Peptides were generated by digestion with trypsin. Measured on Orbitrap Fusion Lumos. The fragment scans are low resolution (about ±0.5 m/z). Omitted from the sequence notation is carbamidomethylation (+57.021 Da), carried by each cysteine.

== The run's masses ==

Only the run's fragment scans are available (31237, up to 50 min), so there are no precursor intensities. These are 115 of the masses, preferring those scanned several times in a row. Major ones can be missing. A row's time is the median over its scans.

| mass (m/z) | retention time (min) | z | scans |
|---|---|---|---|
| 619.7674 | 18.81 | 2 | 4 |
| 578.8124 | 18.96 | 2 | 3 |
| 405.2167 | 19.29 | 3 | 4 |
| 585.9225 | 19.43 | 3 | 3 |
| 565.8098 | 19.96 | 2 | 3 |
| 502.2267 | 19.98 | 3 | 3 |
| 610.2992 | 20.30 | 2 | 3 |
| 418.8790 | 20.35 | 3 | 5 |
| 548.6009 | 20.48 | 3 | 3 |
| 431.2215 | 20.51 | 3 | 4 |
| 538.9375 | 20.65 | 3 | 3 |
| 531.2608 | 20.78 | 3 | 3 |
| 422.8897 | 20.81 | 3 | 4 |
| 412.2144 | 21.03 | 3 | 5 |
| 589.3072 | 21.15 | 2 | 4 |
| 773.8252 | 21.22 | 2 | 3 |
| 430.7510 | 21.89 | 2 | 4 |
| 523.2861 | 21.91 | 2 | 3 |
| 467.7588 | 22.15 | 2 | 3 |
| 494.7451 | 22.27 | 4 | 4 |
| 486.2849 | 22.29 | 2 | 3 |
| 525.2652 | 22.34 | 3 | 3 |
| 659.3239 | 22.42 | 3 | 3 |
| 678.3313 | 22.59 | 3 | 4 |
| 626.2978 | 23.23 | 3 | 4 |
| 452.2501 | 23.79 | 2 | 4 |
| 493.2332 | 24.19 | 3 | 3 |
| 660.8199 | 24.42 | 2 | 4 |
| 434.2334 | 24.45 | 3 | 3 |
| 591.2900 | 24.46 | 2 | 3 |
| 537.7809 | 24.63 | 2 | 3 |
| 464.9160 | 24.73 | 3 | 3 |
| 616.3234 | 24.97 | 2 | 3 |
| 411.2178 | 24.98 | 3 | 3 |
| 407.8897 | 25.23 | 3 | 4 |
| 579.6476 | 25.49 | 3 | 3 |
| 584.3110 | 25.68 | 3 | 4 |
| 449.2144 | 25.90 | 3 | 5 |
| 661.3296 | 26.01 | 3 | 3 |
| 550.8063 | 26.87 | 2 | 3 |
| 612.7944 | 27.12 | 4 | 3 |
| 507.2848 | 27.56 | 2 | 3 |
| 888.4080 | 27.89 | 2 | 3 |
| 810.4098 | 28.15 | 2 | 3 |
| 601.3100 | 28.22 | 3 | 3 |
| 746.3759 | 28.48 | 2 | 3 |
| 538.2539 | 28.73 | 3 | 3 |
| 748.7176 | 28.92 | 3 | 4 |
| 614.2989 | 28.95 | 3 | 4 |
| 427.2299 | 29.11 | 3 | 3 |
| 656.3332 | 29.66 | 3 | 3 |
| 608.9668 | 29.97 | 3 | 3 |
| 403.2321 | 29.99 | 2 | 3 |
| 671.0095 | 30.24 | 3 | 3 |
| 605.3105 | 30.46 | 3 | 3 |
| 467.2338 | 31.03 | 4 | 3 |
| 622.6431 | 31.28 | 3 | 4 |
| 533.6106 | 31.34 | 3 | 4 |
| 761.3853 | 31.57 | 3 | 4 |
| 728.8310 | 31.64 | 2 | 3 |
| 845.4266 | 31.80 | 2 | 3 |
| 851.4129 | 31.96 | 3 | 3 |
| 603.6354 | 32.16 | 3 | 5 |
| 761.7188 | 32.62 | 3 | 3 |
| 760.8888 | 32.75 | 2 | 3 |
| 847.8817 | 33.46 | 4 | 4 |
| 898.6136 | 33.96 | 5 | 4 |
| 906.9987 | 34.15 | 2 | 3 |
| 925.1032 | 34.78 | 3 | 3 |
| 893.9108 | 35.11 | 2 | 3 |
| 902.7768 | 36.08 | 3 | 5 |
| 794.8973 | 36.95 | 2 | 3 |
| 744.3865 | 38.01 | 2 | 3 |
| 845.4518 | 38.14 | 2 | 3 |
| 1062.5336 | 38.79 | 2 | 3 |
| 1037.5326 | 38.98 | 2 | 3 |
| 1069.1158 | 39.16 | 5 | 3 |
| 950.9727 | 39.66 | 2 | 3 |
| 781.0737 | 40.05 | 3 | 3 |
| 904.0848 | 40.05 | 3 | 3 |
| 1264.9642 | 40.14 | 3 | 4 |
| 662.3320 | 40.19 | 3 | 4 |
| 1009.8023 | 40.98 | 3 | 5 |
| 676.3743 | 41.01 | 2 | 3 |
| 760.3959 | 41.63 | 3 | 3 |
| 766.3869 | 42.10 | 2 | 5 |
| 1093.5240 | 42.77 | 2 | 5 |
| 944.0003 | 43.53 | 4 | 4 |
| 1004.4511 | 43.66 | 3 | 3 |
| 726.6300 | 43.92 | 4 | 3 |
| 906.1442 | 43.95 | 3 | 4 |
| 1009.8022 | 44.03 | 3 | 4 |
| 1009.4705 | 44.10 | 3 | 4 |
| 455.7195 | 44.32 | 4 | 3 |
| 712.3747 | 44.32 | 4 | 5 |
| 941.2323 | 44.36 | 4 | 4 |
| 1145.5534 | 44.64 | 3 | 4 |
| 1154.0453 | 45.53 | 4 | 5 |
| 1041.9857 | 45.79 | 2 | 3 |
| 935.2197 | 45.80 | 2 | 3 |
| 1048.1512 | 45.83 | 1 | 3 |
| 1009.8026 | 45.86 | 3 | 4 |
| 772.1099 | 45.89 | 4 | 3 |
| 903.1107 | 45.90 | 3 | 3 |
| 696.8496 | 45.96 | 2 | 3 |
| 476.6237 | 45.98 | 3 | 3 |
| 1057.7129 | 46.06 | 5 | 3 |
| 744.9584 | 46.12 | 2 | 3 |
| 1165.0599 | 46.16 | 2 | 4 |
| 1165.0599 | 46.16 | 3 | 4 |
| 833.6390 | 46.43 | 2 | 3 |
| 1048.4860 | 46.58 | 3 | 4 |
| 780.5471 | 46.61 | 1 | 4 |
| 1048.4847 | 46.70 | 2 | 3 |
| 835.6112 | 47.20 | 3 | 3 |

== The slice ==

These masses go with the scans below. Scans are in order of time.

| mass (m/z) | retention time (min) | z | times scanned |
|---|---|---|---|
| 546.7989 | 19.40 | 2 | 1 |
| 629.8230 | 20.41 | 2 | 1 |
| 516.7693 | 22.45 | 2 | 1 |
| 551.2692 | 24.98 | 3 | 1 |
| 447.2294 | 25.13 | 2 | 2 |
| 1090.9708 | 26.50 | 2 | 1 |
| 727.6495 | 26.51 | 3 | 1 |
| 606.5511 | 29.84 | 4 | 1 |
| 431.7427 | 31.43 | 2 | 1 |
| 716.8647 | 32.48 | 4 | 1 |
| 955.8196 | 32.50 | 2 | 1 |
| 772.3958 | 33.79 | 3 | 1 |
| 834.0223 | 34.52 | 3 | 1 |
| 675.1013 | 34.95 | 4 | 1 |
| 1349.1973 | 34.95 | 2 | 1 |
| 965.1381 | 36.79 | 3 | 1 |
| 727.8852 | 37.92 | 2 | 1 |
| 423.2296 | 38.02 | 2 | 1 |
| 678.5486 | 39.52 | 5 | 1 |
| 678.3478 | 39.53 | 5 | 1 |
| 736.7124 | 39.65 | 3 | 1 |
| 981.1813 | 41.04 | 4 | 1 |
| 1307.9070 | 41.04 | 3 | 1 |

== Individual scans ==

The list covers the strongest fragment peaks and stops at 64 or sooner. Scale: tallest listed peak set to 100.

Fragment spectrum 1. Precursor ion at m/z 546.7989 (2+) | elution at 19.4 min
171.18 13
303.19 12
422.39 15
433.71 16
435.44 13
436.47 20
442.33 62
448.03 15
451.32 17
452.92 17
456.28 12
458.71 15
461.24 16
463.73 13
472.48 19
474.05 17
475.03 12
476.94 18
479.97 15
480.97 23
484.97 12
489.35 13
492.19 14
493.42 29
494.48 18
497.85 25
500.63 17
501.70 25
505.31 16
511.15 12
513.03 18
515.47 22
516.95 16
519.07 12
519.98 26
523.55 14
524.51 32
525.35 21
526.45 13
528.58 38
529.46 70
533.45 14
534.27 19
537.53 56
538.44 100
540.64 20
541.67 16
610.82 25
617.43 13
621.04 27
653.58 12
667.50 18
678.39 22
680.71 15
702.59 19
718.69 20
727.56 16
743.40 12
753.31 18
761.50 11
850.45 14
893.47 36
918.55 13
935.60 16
Hits: unassigned

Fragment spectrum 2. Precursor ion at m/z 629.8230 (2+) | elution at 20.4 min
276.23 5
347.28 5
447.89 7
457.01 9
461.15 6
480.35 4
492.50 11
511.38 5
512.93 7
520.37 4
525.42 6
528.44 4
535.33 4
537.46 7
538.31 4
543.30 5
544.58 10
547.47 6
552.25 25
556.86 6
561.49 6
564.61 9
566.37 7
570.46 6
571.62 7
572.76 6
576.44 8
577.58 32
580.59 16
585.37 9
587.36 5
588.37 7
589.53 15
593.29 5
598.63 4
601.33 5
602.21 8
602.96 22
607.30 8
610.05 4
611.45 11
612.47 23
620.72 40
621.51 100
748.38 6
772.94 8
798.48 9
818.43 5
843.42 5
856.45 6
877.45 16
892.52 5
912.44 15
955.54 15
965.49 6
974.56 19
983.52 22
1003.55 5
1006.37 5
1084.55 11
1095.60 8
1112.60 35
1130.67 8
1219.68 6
Hits:
#1 QRPELSSNAEK, very strong
Ion assignments: 276.23 (y2) | 347.28 (y3) | 461.15 (y4) | 748.38 (y7) | 877.45 (y8) | 974.56 (y9) | 1130.67 (y10) | 511.38 (b4) | 798.48 (b7) | 912.44 (b8) | 457.01 (b8++) | 983.52 (b9) | 492.50 (b9++) | 1112.60 (b10) | 607.30 (b5-NH3) | 965.49 (b9-H2O) | 1095.60 (b10-NH3) | 955.54 (a9) | 1084.55 (a10) | 620.72 (p-H2O++)

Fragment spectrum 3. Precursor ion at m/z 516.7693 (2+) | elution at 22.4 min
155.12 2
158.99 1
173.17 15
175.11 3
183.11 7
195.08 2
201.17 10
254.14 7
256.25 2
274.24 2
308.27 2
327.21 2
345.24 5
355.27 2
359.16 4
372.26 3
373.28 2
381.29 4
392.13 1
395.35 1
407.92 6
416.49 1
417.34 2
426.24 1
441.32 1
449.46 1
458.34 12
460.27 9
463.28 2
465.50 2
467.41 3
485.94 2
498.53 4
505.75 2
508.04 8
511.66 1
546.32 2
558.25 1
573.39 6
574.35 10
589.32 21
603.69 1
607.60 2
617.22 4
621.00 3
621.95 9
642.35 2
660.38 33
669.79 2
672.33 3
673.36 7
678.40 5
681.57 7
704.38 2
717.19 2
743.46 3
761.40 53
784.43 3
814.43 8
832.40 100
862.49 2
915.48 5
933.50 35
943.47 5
Hits:
#1 VTATAEDAVR, very strong
Ion assignments: 175.11 (y1) | 274.24 (y2) | 460.27 (y4) | 589.32 (y5) | 660.38 (y6) | 761.40 (y7) | 381.29 (y7++) | 832.40 (y8) | 933.50 (y9) | 467.41 (y9++) | 201.17 (b2) | 573.39 (b6) | 327.21 (y3-H2O) | 743.46 (y7-H2O) | 814.43 (y8-H2O) | 915.48 (y9-H2O) | 458.34 (y9-H2O++) | 183.11 (b2-H2O) | 254.14 (b3-H2O) | 355.27 (b4-H2O) | 173.17 (a2)

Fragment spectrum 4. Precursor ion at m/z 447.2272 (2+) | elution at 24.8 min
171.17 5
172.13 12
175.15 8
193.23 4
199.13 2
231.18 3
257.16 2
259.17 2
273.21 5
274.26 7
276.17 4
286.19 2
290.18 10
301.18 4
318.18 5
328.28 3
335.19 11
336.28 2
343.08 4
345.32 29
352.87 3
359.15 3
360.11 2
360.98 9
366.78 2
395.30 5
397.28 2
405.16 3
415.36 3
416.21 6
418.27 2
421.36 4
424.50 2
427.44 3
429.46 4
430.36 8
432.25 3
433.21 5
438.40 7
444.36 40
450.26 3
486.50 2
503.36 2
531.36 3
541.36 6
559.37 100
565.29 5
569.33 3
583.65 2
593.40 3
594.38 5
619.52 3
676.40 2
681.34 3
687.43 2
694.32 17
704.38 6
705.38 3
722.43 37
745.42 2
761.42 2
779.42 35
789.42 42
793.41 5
Hits:
#1 NGYDVAVR, very strong
Ion assignments: 175.15 (y1) | 274.26 (y2) | 345.32 (y3) | 444.36 (y4) | 559.37 (y5) | 722.43 (y6) | 779.42 (y7) | 172.13 (b2) | 335.19 (b3) | 450.26 (b4) | 328.28 (y3-NH3) | 541.36 (y5-H2O) | 704.38 (y6-H2O) | 761.42 (y7-H2O) | 318.18 (b3-NH3) | 432.25 (b4-H2O) | 433.21 (b4-NH3) | 531.36 (b5-H2O)

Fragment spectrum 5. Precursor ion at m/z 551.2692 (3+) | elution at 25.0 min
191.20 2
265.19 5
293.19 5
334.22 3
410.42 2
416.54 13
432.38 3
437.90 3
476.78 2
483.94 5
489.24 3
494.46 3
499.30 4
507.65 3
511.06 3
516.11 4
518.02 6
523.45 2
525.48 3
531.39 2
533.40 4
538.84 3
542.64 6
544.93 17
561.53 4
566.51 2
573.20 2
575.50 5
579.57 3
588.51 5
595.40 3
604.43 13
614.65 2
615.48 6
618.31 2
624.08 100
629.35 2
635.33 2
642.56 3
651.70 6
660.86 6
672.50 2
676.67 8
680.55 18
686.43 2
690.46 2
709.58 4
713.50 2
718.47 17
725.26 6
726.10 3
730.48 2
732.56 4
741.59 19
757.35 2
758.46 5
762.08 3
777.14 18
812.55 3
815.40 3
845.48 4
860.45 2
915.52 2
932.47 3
Hits:
#1 EYIPDRTSEEVSRA, strong
Ion assignments: 432.38 (y4) | 690.46 (y6) | 777.14 (y7) | 624.08 (y11++) | 416.54 (y11+++) | 680.55 (y12++) | 293.19 (b2) | 618.31 (b5) | 265.19 (a2)

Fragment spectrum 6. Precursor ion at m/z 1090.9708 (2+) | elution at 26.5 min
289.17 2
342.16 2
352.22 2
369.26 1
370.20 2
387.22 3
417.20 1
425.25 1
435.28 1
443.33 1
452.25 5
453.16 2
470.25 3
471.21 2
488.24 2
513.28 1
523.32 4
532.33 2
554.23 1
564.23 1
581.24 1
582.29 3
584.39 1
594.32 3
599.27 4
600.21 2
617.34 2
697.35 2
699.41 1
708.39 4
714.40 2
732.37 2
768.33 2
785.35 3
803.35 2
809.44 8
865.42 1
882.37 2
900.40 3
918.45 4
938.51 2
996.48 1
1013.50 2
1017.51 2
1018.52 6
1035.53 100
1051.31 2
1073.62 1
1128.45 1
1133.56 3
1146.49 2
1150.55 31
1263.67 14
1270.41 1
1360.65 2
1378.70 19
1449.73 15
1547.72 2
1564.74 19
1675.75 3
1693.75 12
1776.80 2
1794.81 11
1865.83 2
Hits:
#1 GGSNATEDADIDPETNAAYNR, very strong
Ion assignments: 289.17 (y2) | 452.25 (y3) | 523.32 (y4) | 594.32 (y5) | 708.39 (y6) | 809.44 (y7) | 938.51 (y8) | 1035.53 (y9) | 1150.55 (y10) | 1263.67 (y11) | 1378.70 (y12) | 1449.73 (y13) | 1564.74 (y14) | 1693.75 (y15) | 1794.81 (y16) | 1865.83 (y17) | 387.22 (b5) | 488.24 (b6) | 617.34 (b7) | 732.37 (b8) | 803.35 (b9) | 918.45 (b10) | 1146.49 (b12) | 1017.51 (y9-H2O) | 1018.52 (y9-NH3) | 1133.56 (y10-NH3) | 1360.65 (y12-H2O) | 1675.75 (y15-H2O) | 1776.80 (y16-H2O) | 370.20 (b5-NH3) | 470.25 (b6-H2O) | 599.27 (b7-H2O) | 714.40 (b8-H2O) | 785.35 (b9-H2O) | 900.40 (b10-H2O) | 1013.50 (b11-H2O) | 1128.45 (b12-H2O)

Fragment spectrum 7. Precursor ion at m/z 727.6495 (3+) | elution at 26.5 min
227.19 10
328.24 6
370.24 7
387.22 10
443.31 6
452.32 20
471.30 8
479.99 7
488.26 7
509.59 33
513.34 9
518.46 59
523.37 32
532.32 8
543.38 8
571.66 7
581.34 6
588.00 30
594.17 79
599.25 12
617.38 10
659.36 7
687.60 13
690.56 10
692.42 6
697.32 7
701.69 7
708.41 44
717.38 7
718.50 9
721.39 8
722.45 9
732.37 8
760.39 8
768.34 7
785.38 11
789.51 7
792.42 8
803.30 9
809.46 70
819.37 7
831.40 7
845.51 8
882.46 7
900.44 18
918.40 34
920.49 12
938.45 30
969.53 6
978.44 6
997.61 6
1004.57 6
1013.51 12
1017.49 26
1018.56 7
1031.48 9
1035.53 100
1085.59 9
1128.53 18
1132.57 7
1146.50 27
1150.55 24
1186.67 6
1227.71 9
Same neutral mass as scan 6, at another charge and at about the same time. Shared peaks include scan 6's y3, y4, y5, y6, y7, y8, y9 and y10.
Hits:
#1 GGSNATEDADIDPETNAAYNR, very strong
Ion assignments: 452.32 (y3) | 523.37 (y4) | 594.17 (y5) | 708.41 (y6) | 809.46 (y7) | 938.45 (y8) | 1035.53 (y9) | 518.46 (y9++) | 1150.55 (y10) | 387.22 (b5) | 488.26 (b6) | 617.38 (b7) | 732.37 (b8) | 803.30 (b9) | 918.40 (b10) | 1031.48 (b11) | 1146.50 (b12) | 792.42 (y7-NH3) | 920.49 (y8-H2O) | 1017.49 (y9-H2O) | 1132.57 (y10-H2O) | 370.24 (b5-NH3) | 471.30 (b6-NH3) | 599.25 (b7-H2O) | 900.44 (b10-H2O) | 1013.51 (b11-H2O) | 1128.53 (b12-H2O) | 785.38 (b9-H2O or b16-H2O++)

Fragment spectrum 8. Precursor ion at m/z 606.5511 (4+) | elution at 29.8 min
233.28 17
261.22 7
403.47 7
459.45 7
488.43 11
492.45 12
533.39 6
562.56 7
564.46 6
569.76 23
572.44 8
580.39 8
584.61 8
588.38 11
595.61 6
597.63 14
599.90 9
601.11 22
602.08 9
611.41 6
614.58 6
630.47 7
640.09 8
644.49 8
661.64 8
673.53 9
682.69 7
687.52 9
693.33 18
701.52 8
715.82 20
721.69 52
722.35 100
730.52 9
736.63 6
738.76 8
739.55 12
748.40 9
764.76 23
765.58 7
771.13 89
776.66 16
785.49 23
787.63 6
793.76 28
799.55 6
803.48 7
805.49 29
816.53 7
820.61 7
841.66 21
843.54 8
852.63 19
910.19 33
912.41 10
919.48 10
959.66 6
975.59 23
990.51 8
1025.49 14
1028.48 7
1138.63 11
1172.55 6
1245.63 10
Hits:
#1 LFSGTVHEGDELYGIGSQKTER, very strong
Ion assignments: 533.39 (y4) | 661.64 (y5) | 748.40 (y6) | 805.49 (y7) | 403.47 (y7++) | 975.59 (y9) | 1138.63 (y10) | 569.76 (y10++) | 841.66 (y15++) | 910.19 (y16++) | 959.66 (y17++) | 640.09 (y17+++) | 721.69 (y20+++) | 771.13 (y21+++) | 261.22 (b2) | 1172.55 (b11) | 730.52 (y6-H2O) | 739.55 (y13-H2O++) | 1025.49 (b10-H2O) | 233.28 (a2) | 843.54 (a8) | 488.43 (y9++ or b5-H2O)

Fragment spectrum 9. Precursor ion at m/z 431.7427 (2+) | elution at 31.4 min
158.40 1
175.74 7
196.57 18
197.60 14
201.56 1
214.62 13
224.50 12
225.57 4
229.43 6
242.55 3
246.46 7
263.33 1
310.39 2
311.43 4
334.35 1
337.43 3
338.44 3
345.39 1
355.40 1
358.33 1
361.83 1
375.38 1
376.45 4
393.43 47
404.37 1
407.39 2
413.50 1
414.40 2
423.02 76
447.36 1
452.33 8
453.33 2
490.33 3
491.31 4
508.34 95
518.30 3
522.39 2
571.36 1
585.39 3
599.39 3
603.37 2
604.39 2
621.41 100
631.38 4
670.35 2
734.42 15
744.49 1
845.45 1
Hits:
#1 QLIDFAR, very strong
Ion assignments: 246.46 (y2) | 393.43 (y3) | 508.34 (y4) | 621.41 (y5) | 311.43 (y5++) | 734.42 (y6) | 376.45 (y3-NH3) | 490.33 (y4-H2O) | 491.31 (y4-NH3) | 604.39 (y5-NH3) | 224.50 (b2-H2O) | 337.43 (b3-H2O) | 452.33 (b4-H2O) | 599.39 (b5-H2O) | 670.35 (b6-H2O) | 423.02 (p-H2O++)

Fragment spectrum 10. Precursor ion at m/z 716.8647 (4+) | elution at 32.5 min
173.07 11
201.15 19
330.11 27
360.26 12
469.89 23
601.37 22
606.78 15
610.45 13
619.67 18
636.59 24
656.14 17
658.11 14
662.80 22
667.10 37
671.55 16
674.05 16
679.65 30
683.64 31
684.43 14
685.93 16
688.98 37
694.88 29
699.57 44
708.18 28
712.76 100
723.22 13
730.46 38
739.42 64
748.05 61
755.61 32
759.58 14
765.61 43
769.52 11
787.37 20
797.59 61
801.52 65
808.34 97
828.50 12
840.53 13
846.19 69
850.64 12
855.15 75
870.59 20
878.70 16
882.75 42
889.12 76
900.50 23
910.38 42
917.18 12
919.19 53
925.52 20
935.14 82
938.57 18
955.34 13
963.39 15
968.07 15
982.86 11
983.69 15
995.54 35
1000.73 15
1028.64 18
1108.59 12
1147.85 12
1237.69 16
Hits:
#1 AEEIKESLKQDVQEELGHAEQLGQR, very strong
Ion assignments: 360.26 (y3) | 601.37 (y5) | 730.46 (y6) | 801.52 (y7) | 938.57 (y8) | 469.89 (y8++) | 995.54 (y9) | 1108.59 (y10) | 1237.69 (y11) | 683.64 (y12++) | 748.05 (y13++) | 797.59 (y14++) | 855.15 (y15++) | 919.19 (y16++) | 982.86 (y17++) | 1147.85 (y20++) | 765.61 (y20+++) | 808.34 (y21+++) | 889.12 (y23+++) | 201.15 (b2) | 330.11 (b3) | 787.37 (b7) | 900.50 (b8) | 1028.64 (b9) | 636.59 (b11++) | 685.93 (b12++) | 688.98 (b18+++) | 755.61 (b20+++) | 173.07 (a2) | 846.19 (y22+++ or y15-H2O++)

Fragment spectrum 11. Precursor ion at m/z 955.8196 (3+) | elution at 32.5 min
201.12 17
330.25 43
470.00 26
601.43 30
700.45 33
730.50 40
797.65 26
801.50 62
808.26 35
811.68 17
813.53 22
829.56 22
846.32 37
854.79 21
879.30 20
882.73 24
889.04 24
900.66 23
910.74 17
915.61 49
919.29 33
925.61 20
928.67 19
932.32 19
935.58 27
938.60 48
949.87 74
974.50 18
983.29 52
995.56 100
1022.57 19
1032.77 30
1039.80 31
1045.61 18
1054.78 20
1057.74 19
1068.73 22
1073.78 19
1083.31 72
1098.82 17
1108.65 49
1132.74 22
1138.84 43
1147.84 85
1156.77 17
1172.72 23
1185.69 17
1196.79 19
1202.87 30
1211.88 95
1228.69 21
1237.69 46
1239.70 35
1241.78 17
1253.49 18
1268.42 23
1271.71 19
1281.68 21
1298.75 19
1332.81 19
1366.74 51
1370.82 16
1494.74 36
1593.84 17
Hits:
#1 AEEIKESLKQDVQEELGHAEQLGQR isolated at M+1, very strong
Ion assignments: 601.43 (y5) | 730.50 (y6) | 801.50 (y7) | 938.60 (y8) | 470.00 (y8++) | 995.56 (y9) | 1108.65 (y10) | 1237.69 (y11) | 1366.74 (y12) | 1494.74 (y13) | 1593.84 (y14) | 797.65 (y14++) | 919.29 (y16++) | 983.29 (y17++) | 1039.80 (y18++) | 1083.31 (y19++) | 1147.84 (y20++) | 1211.88 (y21++) | 808.26 (y21+++) | 1268.42 (y22++) | 1332.81 (y23++) | 889.04 (y23+++) | 201.12 (b2) | 330.25 (b3) | 700.45 (b6) | 900.66 (b8) | 1156.77 (b10) | 1271.71 (b11) | 1370.82 (b12) | 879.30 (b15++) | 935.58 (b16++) | 1032.77 (b18++) | 1132.74 (b20++) | 1196.79 (b21++) | 1253.49 (b22++) | 1281.68 (b23++) | 1202.87 (y21-H2O++) | 854.79 (y15++ or b23+++) | 949.87 (p-H2O+++)

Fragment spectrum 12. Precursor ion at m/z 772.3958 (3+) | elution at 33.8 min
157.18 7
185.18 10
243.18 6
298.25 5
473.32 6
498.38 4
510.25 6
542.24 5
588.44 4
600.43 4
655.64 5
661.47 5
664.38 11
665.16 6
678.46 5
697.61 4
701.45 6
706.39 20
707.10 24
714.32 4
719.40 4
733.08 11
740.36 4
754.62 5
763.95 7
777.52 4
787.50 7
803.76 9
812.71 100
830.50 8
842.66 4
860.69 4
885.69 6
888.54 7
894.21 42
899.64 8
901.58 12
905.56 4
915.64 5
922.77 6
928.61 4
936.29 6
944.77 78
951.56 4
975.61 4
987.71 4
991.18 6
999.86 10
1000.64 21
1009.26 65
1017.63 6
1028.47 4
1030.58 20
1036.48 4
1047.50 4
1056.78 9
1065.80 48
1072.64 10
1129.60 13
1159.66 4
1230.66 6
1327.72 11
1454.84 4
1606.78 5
Hits:
#1 ALLETYPDTYEIQVYPSRR isolated at M+1, very strong
Ion assignments: 678.46 (y5) | 777.52 (y6) | 905.56 (y7) | 706.39 (y11++) | 763.95 (y12++) | 812.71 (y13++) | 894.21 (y14++) | 944.77 (y15++) | 1009.26 (y16++) | 1065.80 (y17++) | 185.18 (b2) | 298.25 (b3) | 888.54 (y7-NH3) | 1129.60 (y9-H2O) | 1606.78 (y13-NH3) | 999.86 (y16-H2O++) | 1056.78 (y17-H2O++) | 803.76 (y13-H2O++ or y13-NH3++) | 1000.64 (y8-H2O or y16-NH3++)

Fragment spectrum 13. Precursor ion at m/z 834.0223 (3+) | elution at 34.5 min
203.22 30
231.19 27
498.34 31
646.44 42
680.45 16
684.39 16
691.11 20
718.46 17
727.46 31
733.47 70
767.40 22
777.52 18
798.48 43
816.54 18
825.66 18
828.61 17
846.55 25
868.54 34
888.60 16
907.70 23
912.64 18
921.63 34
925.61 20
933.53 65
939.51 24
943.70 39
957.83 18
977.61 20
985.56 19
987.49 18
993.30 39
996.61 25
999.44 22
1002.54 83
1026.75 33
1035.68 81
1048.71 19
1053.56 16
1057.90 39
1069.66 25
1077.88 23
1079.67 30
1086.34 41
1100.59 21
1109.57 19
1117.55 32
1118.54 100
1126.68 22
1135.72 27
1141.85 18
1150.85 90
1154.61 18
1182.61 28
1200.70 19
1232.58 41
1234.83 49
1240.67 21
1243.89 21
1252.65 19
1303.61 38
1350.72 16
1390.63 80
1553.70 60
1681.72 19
Hits:
#1 VMLSPMCQYSADDGFANDWHR, very strong
Ion assignments: 498.34 (y3) | 727.46 (y5) | 798.48 (y6) | 1002.54 (y8) | 1117.55 (y9) | 1232.58 (y10) | 1303.61 (y11) | 1390.63 (y12) | 1553.70 (y13) | 777.52 (y13++) | 1681.72 (y14) | 921.63 (y15++) | 1035.68 (y17++) | 1135.72 (y19++) | 231.19 (b2) | 985.56 (y8-NH3) | 1100.59 (y9-NH3) | 912.64 (y15-H2O++) | 1126.68 (y19-H2O++) | 1154.61 (b20-H2O++) | 203.22 (a2)

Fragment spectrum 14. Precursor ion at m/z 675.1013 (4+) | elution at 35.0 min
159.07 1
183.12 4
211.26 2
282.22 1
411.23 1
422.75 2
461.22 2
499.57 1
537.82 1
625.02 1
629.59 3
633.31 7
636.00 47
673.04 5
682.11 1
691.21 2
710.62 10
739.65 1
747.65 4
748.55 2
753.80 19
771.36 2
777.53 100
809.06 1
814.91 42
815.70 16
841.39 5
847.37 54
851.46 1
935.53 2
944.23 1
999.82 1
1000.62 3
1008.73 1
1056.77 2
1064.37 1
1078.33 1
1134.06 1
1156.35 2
Hits:
#1 SAPLAEIEFEDDDRRLVLAPEGVR, very strong
Ion assignments: 633.31 (y11++) | 691.21 (y12++) | 461.22 (y12+++) | 673.04 (y17+++) | 710.62 (y18+++) | 753.80 (y19+++) | 777.53 (y20+++) | 814.91 (y21+++) | 847.37 (y22+++)

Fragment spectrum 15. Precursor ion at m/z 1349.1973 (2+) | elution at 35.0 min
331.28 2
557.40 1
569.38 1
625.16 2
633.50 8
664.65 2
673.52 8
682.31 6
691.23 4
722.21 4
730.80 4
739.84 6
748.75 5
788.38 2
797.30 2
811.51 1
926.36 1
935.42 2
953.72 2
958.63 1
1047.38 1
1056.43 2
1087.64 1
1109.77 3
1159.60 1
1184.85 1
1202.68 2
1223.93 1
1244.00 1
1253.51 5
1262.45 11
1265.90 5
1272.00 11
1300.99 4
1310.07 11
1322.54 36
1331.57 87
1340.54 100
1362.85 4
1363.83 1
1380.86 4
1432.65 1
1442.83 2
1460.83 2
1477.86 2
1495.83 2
Hits:
#1 SAPLAEIEFEDDDRRLVLAPEGVR, very strong
Ion assignments: 331.28 (y3) | 557.40 (y5) | 1109.77 (y10) | 1265.90 (y11) | 1380.86 (y12) | 691.23 (y12++) | 748.75 (y13++) | 569.38 (b6) | 811.51 (b8) | 1087.64 (b10) | 1202.68 (b11) | 1432.65 (b13) | 1262.45 (b23++) | 1362.85 (y12-H2O) | 1477.86 (y13-H2O) | 1340.54 (p-H2O++)

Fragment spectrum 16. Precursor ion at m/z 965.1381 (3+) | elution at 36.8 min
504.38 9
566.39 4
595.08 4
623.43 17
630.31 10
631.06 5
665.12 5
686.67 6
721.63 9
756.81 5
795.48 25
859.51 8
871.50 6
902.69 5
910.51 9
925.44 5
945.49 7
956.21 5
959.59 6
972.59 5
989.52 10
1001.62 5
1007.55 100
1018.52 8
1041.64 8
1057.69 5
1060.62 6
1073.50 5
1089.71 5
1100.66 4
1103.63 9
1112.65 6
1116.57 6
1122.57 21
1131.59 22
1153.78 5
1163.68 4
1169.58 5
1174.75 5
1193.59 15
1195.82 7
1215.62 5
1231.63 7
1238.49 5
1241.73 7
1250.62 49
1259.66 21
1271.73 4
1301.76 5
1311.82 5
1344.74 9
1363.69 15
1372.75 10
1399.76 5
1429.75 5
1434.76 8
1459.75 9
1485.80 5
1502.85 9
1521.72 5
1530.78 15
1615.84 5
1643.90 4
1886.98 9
Hits:
#1 AAEEGGAERFLQLSALGADPDGDTAYIR, very strong
Ion assignments: 623.43 (y5) | 795.48 (y7) | 910.51 (y8) | 1007.55 (y9) | 1122.57 (y10) | 1193.59 (y11) | 1250.62 (y12) | 1363.69 (y13) | 1434.76 (y14) | 1521.72 (y15) | 1311.82 (y25++) | 871.50 (b9) | 1018.52 (b10) | 1131.59 (b11) | 566.39 (b11++) | 1259.66 (b12) | 630.31 (b12++) | 1372.75 (b13) | 1459.75 (b14) | 1530.78 (b15) | 1643.90 (b16) | 1886.98 (b19) | 989.52 (y9-H2O) | 1241.73 (b12-H2O) | 1103.63 (a11) | 1231.63 (a12) | 1344.74 (a13) | 1502.85 (a15) | 504.38 (y4-H2O or y9++)

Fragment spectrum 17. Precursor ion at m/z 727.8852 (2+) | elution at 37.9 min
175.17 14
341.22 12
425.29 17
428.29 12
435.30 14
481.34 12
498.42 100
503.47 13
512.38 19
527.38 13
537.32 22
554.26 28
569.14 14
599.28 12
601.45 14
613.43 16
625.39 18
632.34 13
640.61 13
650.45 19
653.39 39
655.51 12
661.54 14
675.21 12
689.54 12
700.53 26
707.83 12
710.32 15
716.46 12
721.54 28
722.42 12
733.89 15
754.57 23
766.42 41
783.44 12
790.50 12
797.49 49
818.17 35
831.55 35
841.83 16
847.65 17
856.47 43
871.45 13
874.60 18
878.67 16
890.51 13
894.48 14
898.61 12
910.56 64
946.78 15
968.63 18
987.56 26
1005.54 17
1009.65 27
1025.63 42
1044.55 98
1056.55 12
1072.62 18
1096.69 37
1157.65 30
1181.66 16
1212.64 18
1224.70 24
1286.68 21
Hits:
#1 ETGASVIFLSQFR, very strong
Ion assignments: 175.17 (y1) | 537.32 (y4) | 650.45 (y5) | 797.49 (y6) | 910.56 (y7) | 1009.65 (y8) | 1096.69 (y9) | 1224.70 (y11) | 1005.54 (b10) | 341.22 (b4-H2O) | 428.29 (b5-H2O) | 527.38 (b6-H2O) | 987.56 (b10-H2O) | 890.51 (a9)

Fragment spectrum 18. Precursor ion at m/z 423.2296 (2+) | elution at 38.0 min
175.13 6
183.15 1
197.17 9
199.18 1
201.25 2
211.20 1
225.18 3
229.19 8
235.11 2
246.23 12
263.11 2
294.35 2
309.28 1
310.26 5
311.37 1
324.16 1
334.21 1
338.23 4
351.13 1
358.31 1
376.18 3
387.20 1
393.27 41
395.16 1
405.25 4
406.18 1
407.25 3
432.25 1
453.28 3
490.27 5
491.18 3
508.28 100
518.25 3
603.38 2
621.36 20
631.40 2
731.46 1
Compared with scan 9, this peptide measures about 17.03 Da lighter. The peaks in common include scan 9's y2, y3, y4 and y5.
Hits:
#1 [-17.0265]-QLIDFAR, very strong
Ion assignments: 175.13 (y1) | 246.23 (y2) | 393.27 (y3) | 508.28 (y4) | 621.36 (y5) | 225.18 (b2) | 338.23 (b3) | 453.28 (b4) | 229.19 (y2-NH3) | 376.18 (y3-NH3) | 490.27 (y4-H2O) | 603.38 (y5-H2O) | 197.17 (a2) | 310.26 (a3)

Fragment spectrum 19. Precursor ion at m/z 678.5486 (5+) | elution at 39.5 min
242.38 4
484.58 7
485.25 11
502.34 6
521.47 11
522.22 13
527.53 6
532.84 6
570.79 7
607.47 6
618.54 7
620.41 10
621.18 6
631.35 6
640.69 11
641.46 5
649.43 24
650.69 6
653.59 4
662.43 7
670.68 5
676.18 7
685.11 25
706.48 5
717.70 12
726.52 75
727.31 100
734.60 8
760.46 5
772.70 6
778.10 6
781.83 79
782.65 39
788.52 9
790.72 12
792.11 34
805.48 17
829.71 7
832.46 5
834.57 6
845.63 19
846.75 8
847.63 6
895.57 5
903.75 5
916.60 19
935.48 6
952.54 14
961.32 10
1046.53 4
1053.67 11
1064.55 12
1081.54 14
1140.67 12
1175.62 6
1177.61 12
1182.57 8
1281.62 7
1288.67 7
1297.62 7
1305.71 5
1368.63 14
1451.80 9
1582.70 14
Hits:
#1 WDFKEVFETDAVDLIQPDVSHAGGITELKK isolated at M+1, very strong
Ion assignments: 618.54 (y5) | 788.52 (y7) | 845.63 (y8) | 916.60 (y9) | 1053.67 (y10) | 1140.67 (y11) | 570.79 (y11++) | 620.41 (y12++) | 1451.80 (y14) | 726.52 (y14++) | 790.72 (y15++) | 903.75 (y17++) | 961.32 (y18++) | 706.48 (b5) | 805.48 (b6) | 952.54 (b7) | 1081.54 (b8) | 1182.57 (b9) | 1297.62 (b10) | 649.43 (b10++) | 1368.63 (b11) | 685.11 (b11++) | 734.60 (b12++) | 1582.70 (b13) | 792.11 (b13++) | 935.48 (b7-NH3) | 1064.55 (b8-NH3) | 846.75 (y8 M+1)

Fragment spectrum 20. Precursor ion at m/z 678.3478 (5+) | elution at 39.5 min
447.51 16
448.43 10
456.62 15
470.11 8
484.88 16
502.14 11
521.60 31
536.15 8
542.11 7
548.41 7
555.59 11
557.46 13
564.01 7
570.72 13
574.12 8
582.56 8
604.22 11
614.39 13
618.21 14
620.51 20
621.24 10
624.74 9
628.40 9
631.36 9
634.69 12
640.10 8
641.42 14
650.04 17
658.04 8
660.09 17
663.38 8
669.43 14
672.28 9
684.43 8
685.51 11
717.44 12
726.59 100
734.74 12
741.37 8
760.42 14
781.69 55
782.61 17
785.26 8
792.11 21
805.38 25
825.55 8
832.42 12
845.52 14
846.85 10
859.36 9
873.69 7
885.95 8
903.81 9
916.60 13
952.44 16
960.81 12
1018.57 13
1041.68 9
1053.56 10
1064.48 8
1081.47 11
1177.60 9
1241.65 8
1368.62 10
Hits:
#1 WDFKEVFETDAVDLIQPDVSHAGGITELKK, very strong
Ion assignments: 845.52 (y8) | 916.60 (y9) | 1053.56 (y10) | 620.51 (y12++) | 726.59 (y14++) | 846.85 (y16++) | 903.81 (y17++) | 805.38 (b6) | 952.44 (b7) | 1081.47 (b8) | 1368.62 (b11) | 792.11 (b13++) | 781.69 (y15-H2O++) | 1064.48 (b8-NH3)

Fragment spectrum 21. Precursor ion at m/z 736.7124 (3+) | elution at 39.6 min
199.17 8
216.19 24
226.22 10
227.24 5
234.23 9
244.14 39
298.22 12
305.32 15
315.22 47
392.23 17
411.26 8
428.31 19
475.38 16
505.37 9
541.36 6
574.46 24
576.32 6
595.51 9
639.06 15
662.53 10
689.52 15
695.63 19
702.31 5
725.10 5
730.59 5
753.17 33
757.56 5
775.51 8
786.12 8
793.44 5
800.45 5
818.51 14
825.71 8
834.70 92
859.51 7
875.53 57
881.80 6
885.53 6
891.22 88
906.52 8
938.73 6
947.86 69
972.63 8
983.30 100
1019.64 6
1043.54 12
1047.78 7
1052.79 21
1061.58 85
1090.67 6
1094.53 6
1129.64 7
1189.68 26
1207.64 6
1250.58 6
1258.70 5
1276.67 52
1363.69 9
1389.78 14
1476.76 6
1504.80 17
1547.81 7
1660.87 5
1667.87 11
Hits:
#1 NEALLYDISKWGEDVGIASK, very strong
Ion assignments: 234.23 (y2) | 305.32 (y3) | 475.38 (y5) | 574.46 (y6) | 689.52 (y7) | 818.51 (y8) | 875.53 (y9) | 1061.58 (y10) | 1189.68 (y11) | 595.51 (y11++) | 1276.67 (y12) | 639.06 (y12++) | 1389.78 (y13) | 695.63 (y13++) | 1504.80 (y14) | 753.17 (y14++) | 1667.87 (y15) | 834.70 (y15++) | 891.22 (y16++) | 947.86 (y17++) | 983.30 (y18++) | 1047.78 (y19++) | 244.14 (b2) | 315.22 (b3) | 428.31 (b4) | 541.36 (b5) | 1019.64 (b9) | 800.45 (y8-H2O) | 1258.70 (y12-H2O) | 825.71 (y15-H2O++) | 938.73 (y17-H2O++) | 226.22 (b2-H2O) | 298.22 (b3-NH3) | 411.26 (b4-NH3) | 1129.64 (b10-H2O) | 216.19 (a2 or y2-H2O)

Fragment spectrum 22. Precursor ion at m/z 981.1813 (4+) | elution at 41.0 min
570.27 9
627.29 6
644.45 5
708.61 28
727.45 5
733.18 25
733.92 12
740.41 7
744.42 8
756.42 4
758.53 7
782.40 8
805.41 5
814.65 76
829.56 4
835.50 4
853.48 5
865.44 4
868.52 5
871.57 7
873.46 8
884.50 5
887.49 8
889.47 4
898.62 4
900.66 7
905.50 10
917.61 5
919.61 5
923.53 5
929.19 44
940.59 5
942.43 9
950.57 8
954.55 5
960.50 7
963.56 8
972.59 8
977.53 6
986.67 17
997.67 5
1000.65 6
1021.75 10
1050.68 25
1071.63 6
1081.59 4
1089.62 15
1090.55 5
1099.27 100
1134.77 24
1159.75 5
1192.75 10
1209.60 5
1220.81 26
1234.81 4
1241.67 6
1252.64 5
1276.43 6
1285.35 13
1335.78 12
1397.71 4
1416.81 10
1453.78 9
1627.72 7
Hits:
#1 EASLEDLFLAYTEGDAPGADGGDPDERAGEEPEEVDR, very strong
Ion assignments: 744.42 (y6) | 873.46 (y7) | 708.61 (y12++) | 1627.72 (y14) | 814.65 (y14++) | 929.19 (y17++) | 986.67 (y18++) | 1021.75 (y19++) | 1050.68 (y20++) | 1099.27 (y21++) | 733.18 (y21+++) | 1134.77 (y22++) | 1220.81 (y24++) | 1285.35 (y25++) | 758.53 (b7) | 905.50 (b8) | 1089.62 (b10) | 1252.64 (b11) | 940.59 (b18++) | 1397.71 (y12-H2O) | 627.29 (b6-H2O) | 740.41 (b7-H2O) | 887.49 (b8-H2O) | 1071.63 (b10-H2O) | 1335.78 (y26++ or b12-H2O)

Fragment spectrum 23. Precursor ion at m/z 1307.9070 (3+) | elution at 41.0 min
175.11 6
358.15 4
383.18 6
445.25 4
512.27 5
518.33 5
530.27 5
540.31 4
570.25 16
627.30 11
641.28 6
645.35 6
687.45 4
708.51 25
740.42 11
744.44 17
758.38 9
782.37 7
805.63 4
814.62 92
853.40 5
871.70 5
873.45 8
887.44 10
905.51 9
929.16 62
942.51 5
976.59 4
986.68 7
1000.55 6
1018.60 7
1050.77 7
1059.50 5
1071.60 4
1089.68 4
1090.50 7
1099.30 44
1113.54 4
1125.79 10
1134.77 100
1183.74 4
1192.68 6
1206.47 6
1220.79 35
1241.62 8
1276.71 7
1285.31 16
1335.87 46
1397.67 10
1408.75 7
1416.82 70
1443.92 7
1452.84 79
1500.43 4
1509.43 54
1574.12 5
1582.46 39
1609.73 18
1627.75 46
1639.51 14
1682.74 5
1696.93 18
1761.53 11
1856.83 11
The same neutral mass as scan 22, in a different charge state and at about the same time. Recurring here: scan 22's y14++, y17++, y18++, y20++, y21++, y22++, y24++ and y25++.
Hits:
#1 EASLEDLFLAYTEGDAPGADGGDPDERAGEEPEEVDR, very strong
Ion assignments: 175.11 (y1) | 518.33 (y4) | 744.44 (y6) | 873.45 (y7) | 1059.50 (y9) | 708.51 (y12++) | 1627.75 (y14) | 814.62 (y14++) | 1856.83 (y17) | 929.16 (y17++) | 986.68 (y18++) | 1050.77 (y20++) | 1099.30 (y21++) | 1134.77 (y22++) | 1220.79 (y24++) | 1285.31 (y25++) | 1335.87 (y26++) | 1416.82 (y27++) | 1452.84 (y28++) | 1509.43 (y29++) | 1582.46 (y30++) | 1639.51 (y31++) | 1696.93 (y32++) | 1761.53 (y33++) | 530.27 (b5) | 645.35 (b6) | 758.38 (b7) | 905.51 (b8) | 1018.60 (b9) | 1089.68 (b10) | 1113.54 (y10-NH3) | 1397.67 (y12-H2O) | 1609.73 (y14-H2O) | 383.18 (b4-H2O) | 512.27 (b5-H2O) | 627.30 (b6-H2O) | 740.42 (b7-H2O) | 887.44 (b8-H2O) | 1000.55 (b9-H2O) | 1071.60 (b10-H2O) | 1125.79 (y22-H2O++ or y32-H2O+++)

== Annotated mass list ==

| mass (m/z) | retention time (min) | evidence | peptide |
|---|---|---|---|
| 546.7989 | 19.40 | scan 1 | not assigned |
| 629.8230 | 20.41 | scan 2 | QRPELSSNAEK |
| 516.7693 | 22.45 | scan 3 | VTATAEDAVR |
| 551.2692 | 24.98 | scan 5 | EYIPDRTSEEVSRA |
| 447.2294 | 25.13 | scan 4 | NGYDVAVR |
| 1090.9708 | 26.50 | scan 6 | GGSNATEDADIDPETNAAYNR |
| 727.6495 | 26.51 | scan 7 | GGSNATEDADIDPETNAAYNR |
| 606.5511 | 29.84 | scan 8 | LFSGTVHEGDELYGIGSQKTER |
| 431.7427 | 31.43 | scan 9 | QLIDFAR |
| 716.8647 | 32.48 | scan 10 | AEEIKESLKQDVQEELGHAEQLGQR |
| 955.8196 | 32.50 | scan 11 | AEEIKESLKQDVQEELGHAEQLGQR isolated at M+1 |
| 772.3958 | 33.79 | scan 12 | ALLETYPDTYEIQVYPSRR isolated at M+1 |
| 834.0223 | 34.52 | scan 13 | VMLSPMCQYSADDGFANDWHR |
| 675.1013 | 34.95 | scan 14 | SAPLAEIEFEDDDRRLVLAPEGVR |
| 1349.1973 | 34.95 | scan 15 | SAPLAEIEFEDDDRRLVLAPEGVR |
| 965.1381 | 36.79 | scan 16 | AAEEGGAERFLQLSALGADPDGDTAYIR |
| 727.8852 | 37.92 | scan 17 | ETGASVIFLSQFR |
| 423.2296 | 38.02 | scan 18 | [-17.0265]-QLIDFAR |
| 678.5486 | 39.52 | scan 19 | WDFKEVFETDAVDLIQPDVSHAGGITELKK isolated at M+1 |
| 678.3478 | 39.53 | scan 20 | WDFKEVFETDAVDLIQPDVSHAGGITELKK |
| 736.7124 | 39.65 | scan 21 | NEALLYDISKWGEDVGIASK |
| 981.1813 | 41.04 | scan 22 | EASLEDLFLAYTEGDAPGADGGDPDERAGEEPEEVDR |
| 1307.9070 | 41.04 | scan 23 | EASLEDLFLAYTEGDAPGADGGDPDERAGEEPEEVDR |